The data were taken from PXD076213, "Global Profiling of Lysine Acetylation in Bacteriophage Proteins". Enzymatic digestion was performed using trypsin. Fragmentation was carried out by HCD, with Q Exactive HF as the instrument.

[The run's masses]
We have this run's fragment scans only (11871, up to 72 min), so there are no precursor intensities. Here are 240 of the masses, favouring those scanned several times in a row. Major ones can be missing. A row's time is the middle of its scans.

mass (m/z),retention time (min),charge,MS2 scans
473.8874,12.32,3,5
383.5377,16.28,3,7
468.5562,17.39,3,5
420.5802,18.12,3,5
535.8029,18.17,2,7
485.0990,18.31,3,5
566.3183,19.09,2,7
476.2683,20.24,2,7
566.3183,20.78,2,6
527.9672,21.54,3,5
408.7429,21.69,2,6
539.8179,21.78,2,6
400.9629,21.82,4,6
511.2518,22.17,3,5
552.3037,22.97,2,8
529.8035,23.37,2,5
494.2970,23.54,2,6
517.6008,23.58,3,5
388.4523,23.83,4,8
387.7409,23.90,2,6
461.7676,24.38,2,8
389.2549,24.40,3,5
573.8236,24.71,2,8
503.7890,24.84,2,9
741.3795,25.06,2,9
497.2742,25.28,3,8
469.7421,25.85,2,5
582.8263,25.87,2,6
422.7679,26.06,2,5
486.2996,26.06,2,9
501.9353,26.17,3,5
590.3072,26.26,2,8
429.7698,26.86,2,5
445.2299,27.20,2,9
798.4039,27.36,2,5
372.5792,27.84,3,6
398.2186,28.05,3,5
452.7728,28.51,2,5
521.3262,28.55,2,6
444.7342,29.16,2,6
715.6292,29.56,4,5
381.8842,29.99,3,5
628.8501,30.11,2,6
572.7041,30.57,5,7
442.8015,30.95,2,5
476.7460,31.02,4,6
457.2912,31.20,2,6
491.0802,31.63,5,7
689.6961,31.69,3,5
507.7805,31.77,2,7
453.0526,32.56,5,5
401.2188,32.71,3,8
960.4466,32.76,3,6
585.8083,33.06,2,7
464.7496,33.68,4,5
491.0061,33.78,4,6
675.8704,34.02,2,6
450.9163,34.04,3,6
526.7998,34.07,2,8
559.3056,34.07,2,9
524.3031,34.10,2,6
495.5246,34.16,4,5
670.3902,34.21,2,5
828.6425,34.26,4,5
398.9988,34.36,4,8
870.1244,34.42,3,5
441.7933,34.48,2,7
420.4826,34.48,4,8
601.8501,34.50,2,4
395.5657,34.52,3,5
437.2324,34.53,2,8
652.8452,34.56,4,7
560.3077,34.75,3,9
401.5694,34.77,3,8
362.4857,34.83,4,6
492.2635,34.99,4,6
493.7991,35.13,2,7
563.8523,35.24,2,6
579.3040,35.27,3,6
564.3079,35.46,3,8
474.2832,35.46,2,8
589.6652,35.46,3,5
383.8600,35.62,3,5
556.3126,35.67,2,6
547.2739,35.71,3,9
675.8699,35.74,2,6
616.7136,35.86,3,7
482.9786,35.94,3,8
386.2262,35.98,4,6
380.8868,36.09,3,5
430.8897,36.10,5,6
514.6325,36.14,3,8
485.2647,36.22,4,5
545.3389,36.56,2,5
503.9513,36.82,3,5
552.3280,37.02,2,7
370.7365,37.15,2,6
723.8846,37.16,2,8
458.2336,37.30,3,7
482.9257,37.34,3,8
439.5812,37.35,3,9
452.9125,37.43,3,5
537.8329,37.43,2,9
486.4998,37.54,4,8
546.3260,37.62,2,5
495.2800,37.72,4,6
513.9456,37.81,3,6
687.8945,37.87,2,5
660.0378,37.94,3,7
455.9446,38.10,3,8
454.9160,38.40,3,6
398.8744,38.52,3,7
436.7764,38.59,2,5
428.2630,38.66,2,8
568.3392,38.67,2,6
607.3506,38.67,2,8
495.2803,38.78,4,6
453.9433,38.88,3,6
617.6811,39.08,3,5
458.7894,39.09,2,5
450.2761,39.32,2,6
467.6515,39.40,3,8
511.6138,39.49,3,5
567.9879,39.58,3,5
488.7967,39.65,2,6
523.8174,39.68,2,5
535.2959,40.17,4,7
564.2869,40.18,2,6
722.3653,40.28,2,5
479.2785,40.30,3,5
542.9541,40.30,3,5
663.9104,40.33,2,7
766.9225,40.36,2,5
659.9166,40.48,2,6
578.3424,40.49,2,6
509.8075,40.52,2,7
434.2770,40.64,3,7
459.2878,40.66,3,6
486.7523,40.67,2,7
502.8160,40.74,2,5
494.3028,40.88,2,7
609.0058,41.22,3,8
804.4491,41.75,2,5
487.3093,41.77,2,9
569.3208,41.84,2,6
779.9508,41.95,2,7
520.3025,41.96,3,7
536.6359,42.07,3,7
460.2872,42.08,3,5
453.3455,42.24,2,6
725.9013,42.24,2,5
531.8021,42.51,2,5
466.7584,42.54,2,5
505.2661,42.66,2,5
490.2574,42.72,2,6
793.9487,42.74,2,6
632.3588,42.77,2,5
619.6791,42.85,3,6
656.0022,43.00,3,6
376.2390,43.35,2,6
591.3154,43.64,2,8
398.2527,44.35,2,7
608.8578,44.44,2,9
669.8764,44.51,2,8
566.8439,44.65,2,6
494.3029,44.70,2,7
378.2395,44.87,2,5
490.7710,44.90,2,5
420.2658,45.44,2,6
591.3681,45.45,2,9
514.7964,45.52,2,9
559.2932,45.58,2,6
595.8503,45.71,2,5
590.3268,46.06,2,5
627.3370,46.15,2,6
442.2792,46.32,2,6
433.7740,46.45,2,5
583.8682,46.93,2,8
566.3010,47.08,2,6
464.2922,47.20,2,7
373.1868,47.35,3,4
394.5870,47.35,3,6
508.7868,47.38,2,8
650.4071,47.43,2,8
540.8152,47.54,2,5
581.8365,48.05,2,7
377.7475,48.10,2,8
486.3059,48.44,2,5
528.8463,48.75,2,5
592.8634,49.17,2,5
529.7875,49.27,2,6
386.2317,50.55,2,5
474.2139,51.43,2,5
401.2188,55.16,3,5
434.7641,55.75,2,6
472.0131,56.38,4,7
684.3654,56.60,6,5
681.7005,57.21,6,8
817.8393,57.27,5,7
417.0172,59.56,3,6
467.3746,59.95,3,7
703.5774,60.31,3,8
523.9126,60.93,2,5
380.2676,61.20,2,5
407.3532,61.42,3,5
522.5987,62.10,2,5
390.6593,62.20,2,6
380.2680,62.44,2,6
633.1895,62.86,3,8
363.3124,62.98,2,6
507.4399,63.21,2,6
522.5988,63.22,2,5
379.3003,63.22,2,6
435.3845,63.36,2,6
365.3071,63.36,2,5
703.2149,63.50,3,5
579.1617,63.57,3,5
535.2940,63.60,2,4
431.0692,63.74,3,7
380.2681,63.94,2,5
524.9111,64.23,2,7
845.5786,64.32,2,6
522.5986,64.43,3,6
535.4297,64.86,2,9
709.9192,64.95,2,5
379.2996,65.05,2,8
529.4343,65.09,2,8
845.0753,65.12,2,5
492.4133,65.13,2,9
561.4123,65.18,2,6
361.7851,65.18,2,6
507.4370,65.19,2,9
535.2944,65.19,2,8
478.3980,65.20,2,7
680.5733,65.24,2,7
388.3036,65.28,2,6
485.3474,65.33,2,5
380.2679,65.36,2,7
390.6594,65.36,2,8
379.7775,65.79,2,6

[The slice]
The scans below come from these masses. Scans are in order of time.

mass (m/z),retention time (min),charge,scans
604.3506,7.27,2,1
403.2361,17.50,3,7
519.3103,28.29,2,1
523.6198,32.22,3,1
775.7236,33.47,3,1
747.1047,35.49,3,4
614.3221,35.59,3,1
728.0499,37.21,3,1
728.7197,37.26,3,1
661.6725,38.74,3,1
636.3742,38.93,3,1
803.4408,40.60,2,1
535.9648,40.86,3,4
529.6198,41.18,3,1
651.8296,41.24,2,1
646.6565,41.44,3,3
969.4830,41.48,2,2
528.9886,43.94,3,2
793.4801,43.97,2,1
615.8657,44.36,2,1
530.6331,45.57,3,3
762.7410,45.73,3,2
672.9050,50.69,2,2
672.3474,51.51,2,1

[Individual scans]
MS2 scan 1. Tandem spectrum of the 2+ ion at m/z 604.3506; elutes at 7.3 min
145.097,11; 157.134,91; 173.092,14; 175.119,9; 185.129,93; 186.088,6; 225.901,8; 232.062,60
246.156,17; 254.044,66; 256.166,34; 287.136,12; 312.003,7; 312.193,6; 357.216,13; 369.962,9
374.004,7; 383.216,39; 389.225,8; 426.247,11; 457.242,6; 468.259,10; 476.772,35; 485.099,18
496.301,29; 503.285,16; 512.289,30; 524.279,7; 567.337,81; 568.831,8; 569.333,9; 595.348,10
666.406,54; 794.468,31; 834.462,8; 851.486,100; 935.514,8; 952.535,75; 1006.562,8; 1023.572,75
Assignment: ALATGQVAIHAR
Confidence: near certain
Peak labels:
- y(1), 175.119
- y(2), 246.156
- y(3), 383.216
- y(4), 496.301
- y(5), 567.337
- y(6), 666.406
- y(7), 794.468
- y(8), 851.486
- y(8)²⁺, 426.247
- y(9), 952.535
- y(9)²⁺, 476.772
- y(10), 1023.572
- y(10)²⁺, 512.289
- y(11)²⁺, 568.831
- b(2), 185.129
- b(3), 256.166
- b(4), 357.216
- y(7)-NH3²⁺, 389.225
- y(8)-NH3, 834.462
- y(9)-NH3, 935.514
- y(9)-NH3²⁺, 468.259
- y(10)-H2O²⁺, 503.285
- b(6)-H2O, 524.279
- a(2), 157.134
- parent-H2O²⁺, 595.348
- internal AT-CO, 145.097
- internal AT, 173.092
- internal GQ, 186.088
- internal TGQ, 287.136
- y(11)²⁺ M+1, 569.333

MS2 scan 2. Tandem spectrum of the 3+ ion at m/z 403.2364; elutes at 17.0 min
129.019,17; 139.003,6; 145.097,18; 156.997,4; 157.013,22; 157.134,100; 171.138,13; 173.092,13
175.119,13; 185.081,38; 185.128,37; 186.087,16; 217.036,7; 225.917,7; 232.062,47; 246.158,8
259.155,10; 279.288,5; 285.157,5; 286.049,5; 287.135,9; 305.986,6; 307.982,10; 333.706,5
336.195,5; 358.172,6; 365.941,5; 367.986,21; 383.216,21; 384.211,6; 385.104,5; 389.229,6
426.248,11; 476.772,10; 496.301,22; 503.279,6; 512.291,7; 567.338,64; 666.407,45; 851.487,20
The same neutral mass as scan 1, in a different charge state, but 10 min later. Recurring here: that scan's y(3), y(4), y(5), y(6), y(8), y(8)²⁺, y(9)²⁺ and y(10)²⁺.
Assignment: ALATGQVAIHAR
Confidence: near certain
Peak labels:
- y(1), 175.119
- y(2), 246.158
- y(3), 383.216
- y(4), 496.301
- y(5), 567.338
- y(6), 666.407
- y(6)²⁺, 333.706
- y(8), 851.487
- y(8)²⁺, 426.248
- y(9)²⁺, 476.772
- y(10)²⁺, 512.291
- b(2), 185.128
- y(10)-H2O²⁺, 503.279
- a(2), 157.134
- internal AT-CO, 145.097
- internal AT, 173.092
- internal GQ, 186.087
- internal GQV, 285.157
- internal TGQ, 287.135
- internal ATGQ, 358.172

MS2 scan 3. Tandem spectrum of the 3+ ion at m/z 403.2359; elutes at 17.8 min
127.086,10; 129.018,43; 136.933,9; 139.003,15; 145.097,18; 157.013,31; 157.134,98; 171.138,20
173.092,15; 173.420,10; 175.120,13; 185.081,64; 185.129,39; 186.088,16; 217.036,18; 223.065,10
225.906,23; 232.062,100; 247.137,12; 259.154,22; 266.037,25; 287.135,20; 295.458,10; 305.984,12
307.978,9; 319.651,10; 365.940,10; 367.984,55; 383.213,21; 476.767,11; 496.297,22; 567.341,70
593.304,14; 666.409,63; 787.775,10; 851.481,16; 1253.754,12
The same neutral mass as scan 1, at another charge, but 11 min later. Shared peaks include scan 1's b(2), y(1), y(3), y(4), y(5), y(6), y(8) and y(9)²⁺.
Assignment: ALATGQVAIHAR
Confidence: near certain
Peak labels:
- y(1), 175.120
- y(3), 383.213
- y(4), 496.297
- y(5), 567.341
- y(6), 666.409
- y(8), 851.481
- y(9)²⁺, 476.767
- b(2), 185.129
- a(2), 157.134
- internal TGQ, 287.135

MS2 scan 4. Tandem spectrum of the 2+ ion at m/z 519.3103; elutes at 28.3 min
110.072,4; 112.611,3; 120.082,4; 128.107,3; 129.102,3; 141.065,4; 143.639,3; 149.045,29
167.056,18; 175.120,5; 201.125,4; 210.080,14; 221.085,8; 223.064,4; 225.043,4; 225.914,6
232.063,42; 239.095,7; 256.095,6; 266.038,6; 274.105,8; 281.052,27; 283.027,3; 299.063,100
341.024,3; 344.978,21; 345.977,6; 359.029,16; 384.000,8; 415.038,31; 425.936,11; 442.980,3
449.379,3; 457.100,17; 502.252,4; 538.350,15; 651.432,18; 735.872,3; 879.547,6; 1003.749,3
Assignment: GTDIILHLR
Confidence: very likely
Peak labels:
- y(1), 175.120
- y(4), 538.350
- y(5), 651.432
- y(7), 879.547
- b(3), 274.105
- b(2)-H2O, 141.065
- b(3)-H2O, 256.095
- immonium H, 110.072

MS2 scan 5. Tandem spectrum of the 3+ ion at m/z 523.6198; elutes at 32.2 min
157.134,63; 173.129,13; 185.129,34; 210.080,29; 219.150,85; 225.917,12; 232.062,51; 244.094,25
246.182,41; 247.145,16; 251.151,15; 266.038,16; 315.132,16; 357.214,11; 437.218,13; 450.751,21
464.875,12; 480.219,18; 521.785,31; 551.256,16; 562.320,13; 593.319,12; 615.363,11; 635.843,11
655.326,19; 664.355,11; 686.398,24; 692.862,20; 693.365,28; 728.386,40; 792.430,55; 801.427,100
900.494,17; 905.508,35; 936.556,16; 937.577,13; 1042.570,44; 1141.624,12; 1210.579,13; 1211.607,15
Assignment: LANEVHIGNFVEVK
Confidence: near certain
Peak labels:
- y(2), 246.182
- y(7), 792.430
- y(8), 905.508
- y(9), 1042.570
- y(9)²⁺, 521.785
- y(10), 1141.624
- y(11)²⁺, 635.843
- y(12)²⁺, 692.862
- y(13)²⁺, 728.386
- b(2), 185.129
- y(3)-H2O, 357.214
- y(10)-H2O²⁺, 562.320
- a(2), 157.134
- internal ANE, 315.132
- internal NEVH, 480.219
- y(12)²⁺ M+1, 693.365

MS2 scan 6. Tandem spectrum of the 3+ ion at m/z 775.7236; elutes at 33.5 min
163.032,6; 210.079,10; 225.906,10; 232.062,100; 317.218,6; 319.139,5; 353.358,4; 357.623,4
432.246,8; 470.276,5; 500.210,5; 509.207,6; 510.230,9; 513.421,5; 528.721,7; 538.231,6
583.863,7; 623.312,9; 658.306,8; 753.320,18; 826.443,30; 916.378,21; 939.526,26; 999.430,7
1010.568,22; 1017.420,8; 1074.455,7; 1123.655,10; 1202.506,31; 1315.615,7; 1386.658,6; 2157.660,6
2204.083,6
Assignment: [Gln->pyro-Glu]-QTSTHGSAYTGQLALGSHLDLGK
Confidence: near certain
Peak labels:
- y(3), 317.218
- y(4), 432.246
- y(8), 826.443
- y(9), 939.526
- y(10), 1010.568
- y(11), 1123.655
- b(5), 538.231
- b(8), 753.320
- b(9), 916.378
- b(10), 1017.420
- b(10)²⁺, 509.207
- b(11), 1074.455
- b(12), 1202.506
- b(13), 1315.615
- b(13)²⁺, 658.306
- b(10)-H2O, 999.430
- b(10)-H2O²⁺, 500.210
- b(11)-H2O²⁺, 528.721
- a(5), 510.230

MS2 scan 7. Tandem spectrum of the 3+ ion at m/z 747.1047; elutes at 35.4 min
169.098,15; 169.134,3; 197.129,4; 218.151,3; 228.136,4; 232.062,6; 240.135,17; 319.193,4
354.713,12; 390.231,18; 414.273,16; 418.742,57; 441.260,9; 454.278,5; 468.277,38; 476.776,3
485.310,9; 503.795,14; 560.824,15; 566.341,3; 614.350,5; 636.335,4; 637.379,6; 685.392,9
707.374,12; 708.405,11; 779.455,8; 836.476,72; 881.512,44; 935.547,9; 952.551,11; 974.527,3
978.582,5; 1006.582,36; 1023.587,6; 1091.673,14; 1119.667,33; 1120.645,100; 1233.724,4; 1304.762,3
Assignment: RNPVVAAAGVALPAAPVAEAPVAK
Confidence: near certain
Peak labels:
- y(2), 218.151
- y(4), 414.273
- y(5), 485.310
- y(6), 614.350
- y(7), 685.392
- y(9), 881.512
- y(9)²⁺, 441.260
- y(10), 952.551
- y(10)²⁺, 476.776
- y(11), 1023.587
- y(12), 1120.645
- y(12)²⁺, 560.824
- y(13), 1233.724
- y(14), 1304.762
- b(5), 566.341
- b(6), 637.379
- b(6)²⁺, 319.193
- b(7)²⁺, 354.713
- b(8), 779.455
- b(8)²⁺, 390.231
- b(9), 836.476
- b(9)²⁺, 418.742
- b(10), 935.547
- b(10)²⁺, 468.277
- b(11), 1006.582
- b(11)²⁺, 503.795
- b(12), 1119.667
- a(11), 978.582
- a(12), 1091.673
- internal PA, 169.098
- internal PV-CO, 169.134
- internal PV, 197.129
- internal AGV, 228.136
- internal PAA, 240.135

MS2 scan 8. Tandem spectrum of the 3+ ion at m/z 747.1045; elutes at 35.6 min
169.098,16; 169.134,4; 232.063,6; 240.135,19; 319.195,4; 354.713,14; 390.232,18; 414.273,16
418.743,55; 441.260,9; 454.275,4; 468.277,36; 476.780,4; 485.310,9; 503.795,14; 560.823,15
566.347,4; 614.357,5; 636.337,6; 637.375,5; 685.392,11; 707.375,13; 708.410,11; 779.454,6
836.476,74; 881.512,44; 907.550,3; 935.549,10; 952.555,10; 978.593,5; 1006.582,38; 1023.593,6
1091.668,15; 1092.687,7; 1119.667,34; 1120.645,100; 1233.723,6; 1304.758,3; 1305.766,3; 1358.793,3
The same precursor as scan 7 and at about the same time. The peaks in common include that scan's y(9)²⁺, y(10), y(10)²⁺, y(11), y(12), y(12)²⁺, y(13) and y(14).
Assignment: RNPVVAAAGVALPAAPVAEAPVAK
Confidence: near certain
Peak labels:
- y(4), 414.273
- y(5), 485.310
- y(6), 614.357
- y(7), 685.392
- y(9), 881.512
- y(9)²⁺, 441.260
- y(10), 952.555
- y(10)²⁺, 476.780
- y(11), 1023.593
- y(12), 1120.645
- y(12)²⁺, 560.823
- y(13), 1233.723
- y(14), 1304.758
- b(5), 566.347
- b(6), 637.375
- b(6)²⁺, 319.195
- b(7), 708.410
- b(7)²⁺, 354.713
- b(8), 779.454
- b(8)²⁺, 390.232
- b(9), 836.476
- b(9)²⁺, 418.743
- b(10), 935.549
- b(10)²⁺, 468.277
- b(11), 1006.582
- b(11)²⁺, 503.795
- b(12), 1119.667
- b(15), 1358.793
- a(10), 907.550
- a(11), 978.593
- a(12), 1091.668
- internal PA, 169.098
- internal PAA, 240.135
- y(14) M+1, 1305.766

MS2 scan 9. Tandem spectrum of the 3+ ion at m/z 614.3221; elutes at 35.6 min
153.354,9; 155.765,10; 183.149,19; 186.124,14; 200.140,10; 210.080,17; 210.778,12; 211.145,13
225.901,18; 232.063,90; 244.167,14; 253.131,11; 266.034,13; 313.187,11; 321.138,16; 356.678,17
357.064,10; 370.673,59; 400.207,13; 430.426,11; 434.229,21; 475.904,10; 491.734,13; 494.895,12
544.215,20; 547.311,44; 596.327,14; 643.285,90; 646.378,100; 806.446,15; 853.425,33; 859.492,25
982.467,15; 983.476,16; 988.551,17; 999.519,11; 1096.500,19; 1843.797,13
Assignment: GYHADVPLENVVIESAK
Confidence: near certain
Peak labels:
- y(4), 434.229
- y(5), 547.311
- y(6), 646.378
- y(8), 859.492
- b(5), 544.215
- b(6), 643.285
- b(7)²⁺, 370.673
- b(8), 853.425
- b(9), 982.467
- b(9)²⁺, 491.734
- b(10), 1096.500
- y(2)-H2O, 200.140
- internal PL-CO, 183.149
- internal PL, 211.145
- internal NVV, 313.187
- b(9) M+1, 983.476

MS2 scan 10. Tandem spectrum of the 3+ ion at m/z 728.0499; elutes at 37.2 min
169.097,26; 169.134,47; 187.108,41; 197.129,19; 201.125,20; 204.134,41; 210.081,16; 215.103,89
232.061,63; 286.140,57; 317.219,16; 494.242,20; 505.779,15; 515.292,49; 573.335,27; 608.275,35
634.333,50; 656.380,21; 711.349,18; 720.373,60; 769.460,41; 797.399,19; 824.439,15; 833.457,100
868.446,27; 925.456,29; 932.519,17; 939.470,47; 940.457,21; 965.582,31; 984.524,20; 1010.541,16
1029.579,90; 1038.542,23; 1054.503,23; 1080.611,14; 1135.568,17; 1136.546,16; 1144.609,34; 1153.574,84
Assignment: VDAFLNHQIDPVLM[Oxidation]QQIGK
Confidence: near certain
Peak labels:
- y(2), 204.134
- y(3), 317.219
- y(5), 573.335
- y(6), 720.373
- y(7), 833.457
- y(8), 932.519
- y(9), 1029.579
- y(9)²⁺, 515.292
- y(10), 1144.609
- y(17)²⁺, 984.524
- b(2), 215.103
- b(3), 286.140
- b(7), 797.399
- b(8), 925.456
- b(9), 1038.542
- b(10), 1153.574
- y(7)-CH4SO, 769.460
- y(9)-CH4SO, 965.582
- y(10)-CH4SO, 1080.611
- b(10)-NH3, 1136.546
- a(2), 187.108
- a(9), 1010.541
- internal PV-CO, 169.134
- internal PV, 197.129

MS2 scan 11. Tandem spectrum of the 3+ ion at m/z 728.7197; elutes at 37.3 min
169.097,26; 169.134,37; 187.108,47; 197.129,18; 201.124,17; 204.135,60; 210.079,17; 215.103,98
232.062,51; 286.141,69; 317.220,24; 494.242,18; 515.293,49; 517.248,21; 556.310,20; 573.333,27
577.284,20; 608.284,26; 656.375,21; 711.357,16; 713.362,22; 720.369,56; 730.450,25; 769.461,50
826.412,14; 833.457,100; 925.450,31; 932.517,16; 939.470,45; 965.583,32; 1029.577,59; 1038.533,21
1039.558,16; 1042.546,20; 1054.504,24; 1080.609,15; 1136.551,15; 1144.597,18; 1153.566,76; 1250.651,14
Assignment: VDAFLNHQIDPVLM[Oxidation]QQIGK picked at isotope +2
Confidence: near certain
Peak labels:
- y(2), 204.135
- y(3), 317.220
- y(5), 573.333
- y(6), 720.369
- y(7), 833.457
- y(8), 932.517
- y(9), 1029.577
- y(9)²⁺, 515.293
- y(10), 1144.597
- b(2), 215.103
- b(3), 286.141
- b(8), 925.450
- b(9), 1038.533
- b(10), 1153.566
- b(10)²⁺, 577.284
- y(5)-NH3, 556.310
- y(6)-CH4SO, 656.375
- y(7)-CH4SO, 769.461
- y(9)-CH4SO, 965.583
- y(10)-CH4SO, 1080.609
- b(10)-NH3, 1136.551
- a(2), 187.108
- internal PV-CO, 169.134
- internal PV, 197.129
- internal LM[Oxidation]QQ, 517.248
- internal PVLM[Oxidation]QQ, 713.362

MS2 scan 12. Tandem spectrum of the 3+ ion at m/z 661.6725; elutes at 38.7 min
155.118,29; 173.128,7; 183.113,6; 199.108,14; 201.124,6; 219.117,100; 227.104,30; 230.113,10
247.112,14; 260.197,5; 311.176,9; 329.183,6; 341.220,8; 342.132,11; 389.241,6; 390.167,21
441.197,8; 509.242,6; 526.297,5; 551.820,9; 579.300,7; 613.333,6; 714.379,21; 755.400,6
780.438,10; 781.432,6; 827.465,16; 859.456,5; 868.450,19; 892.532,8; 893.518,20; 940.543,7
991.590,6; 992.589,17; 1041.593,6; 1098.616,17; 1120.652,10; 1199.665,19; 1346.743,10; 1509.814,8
Assignment: M[Oxidation]VPEYFTGTLLTSHEIK picked at isotope +1
Confidence: near certain
Peak labels:
- y(2), 260.197
- y(3), 389.241
- y(4), 526.297
- y(5), 613.333
- y(6), 714.379
- y(7), 827.465
- y(8), 940.543
- y(9), 1041.593
- y(10), 1098.616
- y(11), 1199.665
- y(12), 1346.743
- y(13), 1509.814
- y(13)²⁺, 755.400
- y(15)²⁺, 868.450
- y(15)³⁺, 579.300
- b(2), 247.112
- y(15)-H2O²⁺, 859.456
- b(2)-CH4SO, 183.113
- a(2), 219.117
- internal PE-CO, 199.108
- internal PE, 227.104
- internal PEY, 390.167

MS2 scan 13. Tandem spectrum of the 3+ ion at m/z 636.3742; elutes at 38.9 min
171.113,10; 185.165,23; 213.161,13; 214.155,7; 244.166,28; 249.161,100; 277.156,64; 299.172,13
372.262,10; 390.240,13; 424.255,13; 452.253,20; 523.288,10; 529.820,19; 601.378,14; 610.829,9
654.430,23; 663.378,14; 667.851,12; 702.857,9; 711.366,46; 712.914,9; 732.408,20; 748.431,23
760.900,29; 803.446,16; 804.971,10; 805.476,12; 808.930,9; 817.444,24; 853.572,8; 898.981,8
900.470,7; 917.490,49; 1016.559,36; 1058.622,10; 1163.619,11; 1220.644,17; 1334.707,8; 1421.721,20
Assignment: AVQIAVDEDLAKPILVGR
Confidence: very likely
Peak labels:
- y(6), 654.430
- y(8), 853.572
- y(12)²⁺, 663.378
- y(13)²⁺, 712.914
- y(14)²⁺, 748.431
- y(15)²⁺, 804.971
- b(2), 171.113
- b(3), 299.172
- b(14)²⁺, 732.408
- y(15)²⁺ M+1, 805.476
Further peaks fit a co-eluting peptide: IYLVSNGFVNAMTQKPK [z=3] - y(2) 244.166, b(2) 277.156, y(3) 372.262, b(3) 390.240, y(7) 803.446, y(8) 917.490, y(9) 1016.559, y(11) 1220.644, y(13) 1421.721

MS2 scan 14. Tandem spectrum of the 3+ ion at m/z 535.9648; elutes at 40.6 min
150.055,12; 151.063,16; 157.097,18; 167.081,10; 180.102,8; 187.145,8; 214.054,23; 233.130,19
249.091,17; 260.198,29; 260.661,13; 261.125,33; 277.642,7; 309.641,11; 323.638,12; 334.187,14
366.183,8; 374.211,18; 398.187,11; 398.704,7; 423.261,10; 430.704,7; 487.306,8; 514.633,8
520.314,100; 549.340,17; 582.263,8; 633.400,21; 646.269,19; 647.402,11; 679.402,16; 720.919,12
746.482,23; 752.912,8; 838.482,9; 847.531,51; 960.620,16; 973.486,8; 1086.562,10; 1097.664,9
Assignment: TM[Oxidation]LM[Oxidation]HLTLLPYIK
Confidence: near certain
Peak labels:
- y(2), 260.198
- y(3), 423.261
- y(4), 520.314
- y(4)²⁺, 260.661
- y(5), 633.400
- y(6), 746.482
- y(7), 847.531
- y(8), 960.620
- y(9), 1097.664
- y(9)²⁺, 549.340
- y(11)²⁺, 679.402
- y(12)²⁺, 752.912
- b(2), 249.091
- b(5), 646.269
- b(5)²⁺, 323.638
- b(7)²⁺, 430.704
- b(8), 973.486
- b(9), 1086.562
- y(11)-CH4SO²⁺, 647.402
- y(12)-CH4SO²⁺, 720.919
- parent-CH4SO³⁺, 514.633
- internal M[Oxidation]L, 261.125
- internal LPY, 374.211
- internal LM[Oxidation]H, 398.187

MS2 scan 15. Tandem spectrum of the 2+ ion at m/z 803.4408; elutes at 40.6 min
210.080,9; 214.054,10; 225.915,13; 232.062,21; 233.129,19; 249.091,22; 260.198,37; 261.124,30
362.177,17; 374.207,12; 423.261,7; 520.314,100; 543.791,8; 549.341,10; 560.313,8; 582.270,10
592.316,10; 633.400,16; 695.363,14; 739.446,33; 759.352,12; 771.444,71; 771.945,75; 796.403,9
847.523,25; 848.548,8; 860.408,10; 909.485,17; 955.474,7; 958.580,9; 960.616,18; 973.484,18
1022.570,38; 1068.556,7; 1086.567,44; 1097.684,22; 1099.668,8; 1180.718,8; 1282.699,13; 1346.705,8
The same neutral mass as scan 14, in a different charge state and at about the same time. Recurring here: scan 14's y(2), y(3), y(4), y(5), y(7), y(8), y(9) and y(9)²⁺.
Assignment: TM[Oxidation]LM[Oxidation]HLTLLPYIK
Confidence: near certain
Peak labels:
- y(2), 260.198
- y(3), 423.261
- y(4), 520.314
- y(5), 633.400
- y(7), 847.523
- y(8), 960.616
- y(9), 1097.684
- y(9)²⁺, 549.341
- b(2), 249.091
- b(3), 362.177
- b(6), 759.352
- b(7), 860.408
- b(8), 973.484
- b(9), 1086.567
- b(9)²⁺, 543.791
- b(10)²⁺, 592.316
- b(11), 1346.705
- y(10)-CH4SO, 1180.718
- b(5)-CH4SO, 582.270
- b(7)-CH4SO, 796.403
- b(8)-CH4SO, 909.485
- b(8)-H2O, 955.474
- b(9)-CH4SO, 1022.570
- b(9)-H2O, 1068.556
- parent-CH4SO²⁺, 771.444
- internal PY-CO, 233.129
- internal PY, 261.124
- internal LPY, 374.207
- parent-CH4SO²⁺ M+1, 771.945

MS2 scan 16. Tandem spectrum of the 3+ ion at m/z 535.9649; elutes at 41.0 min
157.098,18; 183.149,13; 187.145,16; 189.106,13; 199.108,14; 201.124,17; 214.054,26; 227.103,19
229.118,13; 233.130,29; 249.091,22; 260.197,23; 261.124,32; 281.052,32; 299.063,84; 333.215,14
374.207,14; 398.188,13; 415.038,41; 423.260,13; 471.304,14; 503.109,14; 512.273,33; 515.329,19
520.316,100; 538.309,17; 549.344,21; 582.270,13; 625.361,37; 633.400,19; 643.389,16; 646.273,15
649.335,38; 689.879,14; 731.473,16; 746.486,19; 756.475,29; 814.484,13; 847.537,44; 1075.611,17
The same precursor as scan 14 and at about the same time. The peaks in common include that scan's b(5), y(2), y(3), y(4), y(5), y(6), y(7) and y(9)²⁺.
Assignment: TM[Oxidation]LM[Oxidation]HLTLLPYIK
Confidence: near certain
Peak labels:
- y(2), 260.197
- y(3), 423.260
- y(4), 520.316
- y(5), 633.400
- y(6), 746.486
- y(7), 847.537
- y(9)²⁺, 549.344
- b(2), 249.091
- b(5), 646.273
- b(5)-CH4SO, 582.270
- internal LPY, 374.207
- internal LM[Oxidation]H, 398.188

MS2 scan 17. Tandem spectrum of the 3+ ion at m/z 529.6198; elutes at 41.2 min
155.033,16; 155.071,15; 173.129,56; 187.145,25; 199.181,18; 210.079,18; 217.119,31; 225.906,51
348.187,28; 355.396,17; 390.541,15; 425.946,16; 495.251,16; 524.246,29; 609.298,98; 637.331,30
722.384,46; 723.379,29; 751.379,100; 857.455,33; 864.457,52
Assignment: NIFGKYINSDFIR
Confidence: likely
Peak labels:
- y(5), 637.331
- y(6), 751.379
- y(7), 864.457
- b(6), 723.379

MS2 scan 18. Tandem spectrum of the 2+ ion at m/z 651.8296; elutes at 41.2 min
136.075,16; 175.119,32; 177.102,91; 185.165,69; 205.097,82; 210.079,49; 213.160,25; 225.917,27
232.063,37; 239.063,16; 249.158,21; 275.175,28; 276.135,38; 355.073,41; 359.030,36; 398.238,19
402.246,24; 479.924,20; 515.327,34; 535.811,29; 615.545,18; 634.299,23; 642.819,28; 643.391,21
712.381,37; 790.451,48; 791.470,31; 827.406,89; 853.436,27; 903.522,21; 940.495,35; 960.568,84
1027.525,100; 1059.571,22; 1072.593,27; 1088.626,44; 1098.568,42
Assignment: GFASLDYNFIR
Confidence: near certain
Peak labels:
- y(1), 175.119
- y(5), 712.381
- y(6), 827.406
- y(7), 940.495
- y(8), 1027.525
- y(9), 1098.568
- b(2), 205.097
- b(3), 276.135
- a(2), 177.102
- parent-H2O²⁺, 642.819
- immonium Y, 136.075
Further peaks fit a co-eluting peptide: VIQGLFQIVQR [z=2] - b(2) 213.160, b(4) 398.238, y(3) 402.246, y(5) 643.391, y(8) 960.568, y(9) 1088.626

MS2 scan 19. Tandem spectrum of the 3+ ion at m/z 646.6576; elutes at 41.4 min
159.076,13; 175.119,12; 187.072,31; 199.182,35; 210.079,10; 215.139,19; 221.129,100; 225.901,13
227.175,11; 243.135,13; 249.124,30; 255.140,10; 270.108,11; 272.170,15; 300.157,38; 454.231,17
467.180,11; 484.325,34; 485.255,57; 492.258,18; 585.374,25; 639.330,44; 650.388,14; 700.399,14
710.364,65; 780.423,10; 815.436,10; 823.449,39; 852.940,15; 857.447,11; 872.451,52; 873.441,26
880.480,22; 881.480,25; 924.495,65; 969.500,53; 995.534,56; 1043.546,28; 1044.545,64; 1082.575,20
Assignment: ELLSTYDFPGDDTPVIR
Confidence: near certain
Peak labels:
- y(1), 175.119
- y(4), 484.325
- y(5), 585.374
- y(6), 700.399
- y(7), 815.436
- y(8), 872.451
- y(9), 969.500
- y(9)²⁺, 485.255
- b(2), 243.135
- a(2), 215.139
- internal PGD, 270.108
- internal STYD, 467.180

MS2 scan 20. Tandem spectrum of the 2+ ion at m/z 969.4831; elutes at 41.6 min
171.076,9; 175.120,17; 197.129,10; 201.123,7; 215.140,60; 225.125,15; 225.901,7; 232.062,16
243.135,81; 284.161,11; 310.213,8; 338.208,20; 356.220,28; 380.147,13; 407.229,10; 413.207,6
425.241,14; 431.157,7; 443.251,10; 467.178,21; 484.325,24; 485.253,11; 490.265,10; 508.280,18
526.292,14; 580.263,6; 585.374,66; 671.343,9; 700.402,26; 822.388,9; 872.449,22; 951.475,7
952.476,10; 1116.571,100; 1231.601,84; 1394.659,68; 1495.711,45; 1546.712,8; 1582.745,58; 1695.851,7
Same neutral mass as scan 19, at another charge and at about the same time. Shared peaks include scan 19's b(2), y(1), y(4), y(5), y(6), y(8) and y(9)²⁺.
Assignment: ELLSTYDFPGDDTPVIR
Confidence: near certain
Peak labels:
- y(1), 175.120
- y(4), 484.325
- y(5), 585.374
- y(6), 700.402
- y(8), 872.449
- y(9)²⁺, 485.253
- y(10), 1116.571
- y(11), 1231.601
- y(12), 1394.659
- y(13), 1495.711
- y(14), 1582.745
- b(2), 243.135
- b(3), 356.220
- b(4), 443.251
- b(7), 822.388
- y(9)-NH3, 952.476
- b(2)-H2O, 225.125
- b(3)-H2O, 338.208
- b(4)-H2O, 425.241
- b(5)-H2O, 526.292
- a(2), 215.140
- internal PV, 197.129
- internal LS, 201.123
- internal PVI, 310.213
- internal TYD, 380.147
- internal DTPV, 413.207
- internal STYD, 467.178

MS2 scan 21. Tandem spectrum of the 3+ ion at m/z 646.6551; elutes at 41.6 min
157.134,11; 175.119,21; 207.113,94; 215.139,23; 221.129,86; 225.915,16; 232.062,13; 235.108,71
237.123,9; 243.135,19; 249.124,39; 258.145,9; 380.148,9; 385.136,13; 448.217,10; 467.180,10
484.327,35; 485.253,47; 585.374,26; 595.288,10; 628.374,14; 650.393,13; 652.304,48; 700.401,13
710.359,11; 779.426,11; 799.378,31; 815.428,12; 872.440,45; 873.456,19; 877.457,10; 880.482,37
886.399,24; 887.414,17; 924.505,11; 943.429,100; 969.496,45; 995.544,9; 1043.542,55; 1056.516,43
The same precursor as scan 19 and at about the same time. The peaks in common include scan 19's y(1), y(4), y(5), y(6), y(7), y(8), y(9) and y(9)²⁺.
Assignment: ELLSTYDFPGDDTPVIR
Confidence: near certain
Peak labels:
- y(1), 175.119
- y(4), 484.327
- y(5), 585.374
- y(6), 700.401
- y(7), 815.428
- y(8), 872.440
- y(9), 969.496
- y(9)²⁺, 485.253
- b(2), 243.135
- a(2), 215.139
- internal TYD, 380.148
- internal PGDD, 385.136
- internal STYD, 467.180
Further peaks fit a co-eluting peptide: SFLGSFGFSGER [z=2] - b(2) 235.108, y(4) 448.217, y(5) 595.288, y(6) 652.304, y(7) 799.378, y(9) 943.429, y(10) 1056.516

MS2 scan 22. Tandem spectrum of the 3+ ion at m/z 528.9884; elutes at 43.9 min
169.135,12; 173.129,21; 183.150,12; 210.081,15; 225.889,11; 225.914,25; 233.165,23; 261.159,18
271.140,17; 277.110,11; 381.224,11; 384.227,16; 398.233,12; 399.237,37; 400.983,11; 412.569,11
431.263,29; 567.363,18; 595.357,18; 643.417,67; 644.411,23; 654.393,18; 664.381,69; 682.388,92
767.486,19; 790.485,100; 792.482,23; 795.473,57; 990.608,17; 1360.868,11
Assignment: ERIPVSIFLVNGIK
Confidence: very likely
Peak labels:
- y(4), 431.263
- y(6), 643.417
- y(7), 790.485
- y(9), 990.608
- b(3), 399.237
- b(5), 595.357
- b(6), 682.388
- b(7), 795.473
- b(7)²⁺, 398.233
- b(3)-H2O, 381.224
- b(6)-H2O, 664.381
- a(5), 567.363
- a(6), 654.393
- internal IF-CO, 233.165
- internal IF, 261.159
- internal VNG, 271.140
- internal LVNG, 384.227

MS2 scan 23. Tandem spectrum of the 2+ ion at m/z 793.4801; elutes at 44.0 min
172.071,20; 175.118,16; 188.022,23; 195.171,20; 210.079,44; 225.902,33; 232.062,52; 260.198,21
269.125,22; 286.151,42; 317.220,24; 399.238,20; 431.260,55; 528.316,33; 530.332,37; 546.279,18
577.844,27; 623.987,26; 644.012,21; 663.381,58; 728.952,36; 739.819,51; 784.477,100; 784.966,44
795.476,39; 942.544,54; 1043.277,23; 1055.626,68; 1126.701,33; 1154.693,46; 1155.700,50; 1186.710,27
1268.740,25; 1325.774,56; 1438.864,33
Assignment: ERIPVSIFLVNGIK picked at isotope +1
Confidence: near certain
Peak labels:
- y(2), 260.198
- y(3), 317.220
- y(4), 431.260
- y(5), 530.332
- y(11), 1186.710
- b(2), 286.151
- b(3), 399.238
- b(7), 795.476
- b(8), 942.544
- b(9), 1055.626
- b(9)²⁺, 528.316
- b(10), 1154.693
- b(10)²⁺, 577.844
- b(11), 1268.740
- b(12), 1325.774
- b(12)²⁺, 663.381
- b(13), 1438.864
- b(2)-NH3, 269.125
- a(10), 1126.701
- parent-NH3²⁺, 784.477
- internal NG, 172.071
- b(10) M+1, 1155.700

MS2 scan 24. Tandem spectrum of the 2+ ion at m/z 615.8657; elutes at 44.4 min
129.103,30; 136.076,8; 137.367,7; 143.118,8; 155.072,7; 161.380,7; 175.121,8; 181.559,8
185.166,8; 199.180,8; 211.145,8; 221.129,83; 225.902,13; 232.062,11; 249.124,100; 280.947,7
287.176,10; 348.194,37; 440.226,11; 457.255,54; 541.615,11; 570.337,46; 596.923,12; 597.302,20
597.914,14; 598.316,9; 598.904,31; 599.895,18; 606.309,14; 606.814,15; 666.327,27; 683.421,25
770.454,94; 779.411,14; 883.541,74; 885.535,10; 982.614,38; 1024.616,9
Assignment: TFVLSLLPQGR
Confidence: near certain
Peak labels:
- y(1), 175.121
- y(4), 457.255
- y(5), 570.337
- y(6), 683.421
- y(7), 770.454
- y(8), 883.541
- y(9), 982.614
- b(2), 249.124
- b(3), 348.194
- y(4)-NH3, 440.226
- a(2), 221.129
- internal LP, 211.145

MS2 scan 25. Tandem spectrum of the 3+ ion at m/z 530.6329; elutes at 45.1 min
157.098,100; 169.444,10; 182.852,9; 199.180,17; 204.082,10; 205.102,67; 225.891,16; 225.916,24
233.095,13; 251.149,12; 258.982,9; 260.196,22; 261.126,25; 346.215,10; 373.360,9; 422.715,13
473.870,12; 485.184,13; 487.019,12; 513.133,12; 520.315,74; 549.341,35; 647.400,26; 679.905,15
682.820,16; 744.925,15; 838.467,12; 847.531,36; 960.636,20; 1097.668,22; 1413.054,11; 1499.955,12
Against scan 15, this peptide measures about 15.99 Da lighter. Shared peaks include that scan's y(2), y(4), y(7), y(9) and y(9)²⁺. Moved by the same mass: that scan's b(2) to 233.095.
Assignment: TMLM[Oxidation]HLTLLPYIK
Confidence: near certain
Peak labels:
- y(2), 260.196
- y(4), 520.315
- y(7), 847.531
- y(9), 1097.668
- y(9)²⁺, 549.341
- y(12)²⁺, 744.925
- b(2), 233.095
- b(7)²⁺, 422.715
- a(2), 205.102
- internal HL, 251.149
- internal LM[Oxidation], 261.126

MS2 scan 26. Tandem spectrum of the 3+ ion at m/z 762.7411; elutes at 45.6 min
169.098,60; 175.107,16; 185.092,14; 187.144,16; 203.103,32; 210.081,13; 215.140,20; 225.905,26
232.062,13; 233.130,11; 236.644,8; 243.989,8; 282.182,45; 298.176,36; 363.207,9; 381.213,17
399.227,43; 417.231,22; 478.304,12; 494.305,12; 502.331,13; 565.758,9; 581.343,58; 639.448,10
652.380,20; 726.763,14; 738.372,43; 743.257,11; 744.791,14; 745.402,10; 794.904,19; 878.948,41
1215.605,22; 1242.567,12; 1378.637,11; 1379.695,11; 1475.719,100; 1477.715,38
Assignment: TTITLPALPYGYDDLAPHISK
Confidence: very likely
Peak labels:
- y(5), 581.343
- y(6), 652.380
- y(11), 1215.605
- y(13), 1475.719
- y(13)²⁺, 738.372
- y(14)²⁺, 794.904
- y(16)²⁺, 878.948
- b(2), 203.103
- b(4), 417.231
- b(2)-H2O, 185.092
- b(3)-H2O, 298.176
- b(4)-H2O, 399.227
- a(2), 175.107
- internal PA, 169.098
- internal TI-CO, 187.144
- internal TI, 215.140
- internal LPA, 282.182

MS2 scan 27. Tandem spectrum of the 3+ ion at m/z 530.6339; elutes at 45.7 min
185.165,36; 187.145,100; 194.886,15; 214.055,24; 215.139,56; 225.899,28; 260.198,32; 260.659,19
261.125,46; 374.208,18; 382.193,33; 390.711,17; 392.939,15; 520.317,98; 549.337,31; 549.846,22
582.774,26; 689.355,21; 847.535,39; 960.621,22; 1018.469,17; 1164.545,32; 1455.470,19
The same precursor as scan 25. The peaks in common include scan 25's y(2), y(4), y(7) and y(9)²⁺.
Assignment: TMLM[Oxidation]HLTLLPYIK
Confidence: toss-up
Runners-up: TM[Oxidation]LMHLTLLPYIK [long shot]
The peaks do not settle the modification site.
Peak labels for the first candidate:
- y(2), 260.198
- y(4), 520.317
- y(4)²⁺, 260.659
- y(7), 847.535
- y(8), 960.621
- y(9)²⁺, 549.337
- internal LPY, 374.208

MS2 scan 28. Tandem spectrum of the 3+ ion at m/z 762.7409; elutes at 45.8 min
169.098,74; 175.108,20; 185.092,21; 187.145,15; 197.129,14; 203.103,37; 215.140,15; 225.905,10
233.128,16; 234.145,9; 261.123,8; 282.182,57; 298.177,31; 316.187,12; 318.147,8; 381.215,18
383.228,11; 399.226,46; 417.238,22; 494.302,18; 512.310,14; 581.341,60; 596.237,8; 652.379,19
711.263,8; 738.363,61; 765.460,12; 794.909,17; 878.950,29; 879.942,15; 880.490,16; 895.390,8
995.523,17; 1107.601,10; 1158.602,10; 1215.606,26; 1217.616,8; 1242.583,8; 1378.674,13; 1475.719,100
Same precursor as scan 26 and at about the same time. Shared peaks include that scan's b(4), y(5), y(6), y(11), y(13), y(13)²⁺, y(14)²⁺ and y(16)²⁺.
Assignment: TTITLPALPYGYDDLAPHISK
Confidence: near certain
Peak labels:
- y(2), 234.145
- y(5), 581.341
- y(6), 652.379
- y(7), 765.460
- y(8), 880.490
- y(9), 995.523
- y(11), 1215.606
- y(12), 1378.674
- y(13), 1475.719
- y(13)²⁺, 738.363
- y(14)²⁺, 794.909
- y(16)²⁺, 878.950
- b(2), 203.103
- b(3), 316.187
- b(4), 417.238
- b(2)-H2O, 185.092
- b(3)-H2O, 298.177
- b(4)-H2O, 399.226
- b(5)-H2O, 512.310
- a(2), 175.108
- internal PA, 169.098
- internal TI-CO, 187.145
- internal TI-H2O, 197.129
- internal TI, 215.140
- internal PY-CO, 233.128
- internal PY, 261.123
- internal LPA, 282.182
- internal PYG, 318.147
- internal TLPA, 383.228
- internal PYGYD, 596.237
- internal PYGYDD, 711.263

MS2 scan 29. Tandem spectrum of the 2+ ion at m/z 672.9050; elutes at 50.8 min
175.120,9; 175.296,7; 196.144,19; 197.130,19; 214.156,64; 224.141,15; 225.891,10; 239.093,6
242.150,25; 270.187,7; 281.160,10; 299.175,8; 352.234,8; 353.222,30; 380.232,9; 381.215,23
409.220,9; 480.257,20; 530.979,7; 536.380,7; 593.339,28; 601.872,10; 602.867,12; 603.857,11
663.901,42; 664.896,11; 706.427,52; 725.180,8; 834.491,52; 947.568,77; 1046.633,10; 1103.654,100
Assignment: QIGVLQLIAAYR
Confidence: near certain
Peak labels:
- y(1), 175.120
- y(3), 409.220
- y(4), 480.257
- y(5), 593.339
- y(6), 706.427
- y(7), 834.491
- y(8), 947.568
- y(9), 1046.633
- y(10), 1103.654
- b(2), 242.150
- b(3), 299.175
- b(2)-H2O, 224.141
- b(3)-H2O, 281.160
- b(4)-H2O, 380.232
- b(4)-NH3, 381.215
- a(2), 214.156
- parent-H2O²⁺, 663.901

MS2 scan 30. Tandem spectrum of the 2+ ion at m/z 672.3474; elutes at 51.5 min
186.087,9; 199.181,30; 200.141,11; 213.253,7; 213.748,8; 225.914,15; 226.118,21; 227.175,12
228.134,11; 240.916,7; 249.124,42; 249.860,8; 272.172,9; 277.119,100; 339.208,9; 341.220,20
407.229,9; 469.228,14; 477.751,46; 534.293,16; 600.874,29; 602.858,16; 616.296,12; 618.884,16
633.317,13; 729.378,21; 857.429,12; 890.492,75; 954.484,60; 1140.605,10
Assignment: FELPQLFFM[Oxidation]R
Confidence: likely
Runners-up: FELPQIFFM[Oxidation]R [long shot]
The I/L forms fit the peaks equally well.
Peak labels for the first candidate:
- y(3), 469.228
- y(4), 616.296
- y(5), 729.378
- y(6), 857.429
- y(7), 954.484
- y(7)²⁺, 477.751
- y(8)²⁺, 534.293
- b(2), 277.119
- y(7)-CH4SO, 890.492
- a(2), 249.124
- internal PQ, 226.118

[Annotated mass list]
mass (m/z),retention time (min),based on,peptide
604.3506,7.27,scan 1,ALATGQVAIHAR
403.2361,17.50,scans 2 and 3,ALATGQVAIHAR
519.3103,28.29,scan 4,GTDIILHLR
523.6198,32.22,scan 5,LANEVHIGNFVEVK
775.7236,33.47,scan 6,[Gln->pyro-Glu]-QTSTHGSAYTGQLALGSHLDLGK
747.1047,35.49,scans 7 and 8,RNPVVAAAGVALPAAPVAEAPVAK
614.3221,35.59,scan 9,GYHADVPLENVVIESAK
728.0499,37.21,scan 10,VDAFLNHQIDPVLM[Oxidation]QQIGK
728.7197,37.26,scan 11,VDAFLNHQIDPVLM[Oxidation]QQIGK picked at isotope +2
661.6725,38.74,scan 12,M[Oxidation]VPEYFTGTLLTSHEIK picked at isotope +1
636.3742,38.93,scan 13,AVQIAVDEDLAKPILVGR
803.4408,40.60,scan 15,TM[Oxidation]LM[Oxidation]HLTLLPYIK
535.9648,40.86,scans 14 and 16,TM[Oxidation]LM[Oxidation]HLTLLPYIK
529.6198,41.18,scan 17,NIFGKYINSDFIR (uncertain)
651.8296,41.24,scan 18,GFASLDYNFIR
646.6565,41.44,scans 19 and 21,ELLSTYDFPGDDTPVIR
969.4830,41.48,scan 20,ELLSTYDFPGDDTPVIR
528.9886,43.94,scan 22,ERIPVSIFLVNGIK
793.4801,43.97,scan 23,ERIPVSIFLVNGIK picked at isotope +1
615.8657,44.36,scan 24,TFVLSLLPQGR
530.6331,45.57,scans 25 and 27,TMLM[Oxidation]HLTLLPYIK
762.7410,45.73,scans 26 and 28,TTITLPALPYGYDDLAPHISK
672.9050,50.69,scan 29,QIGVLQLIAAYR
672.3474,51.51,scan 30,FELPQLFFM[Oxidation]R (I or L uncertain)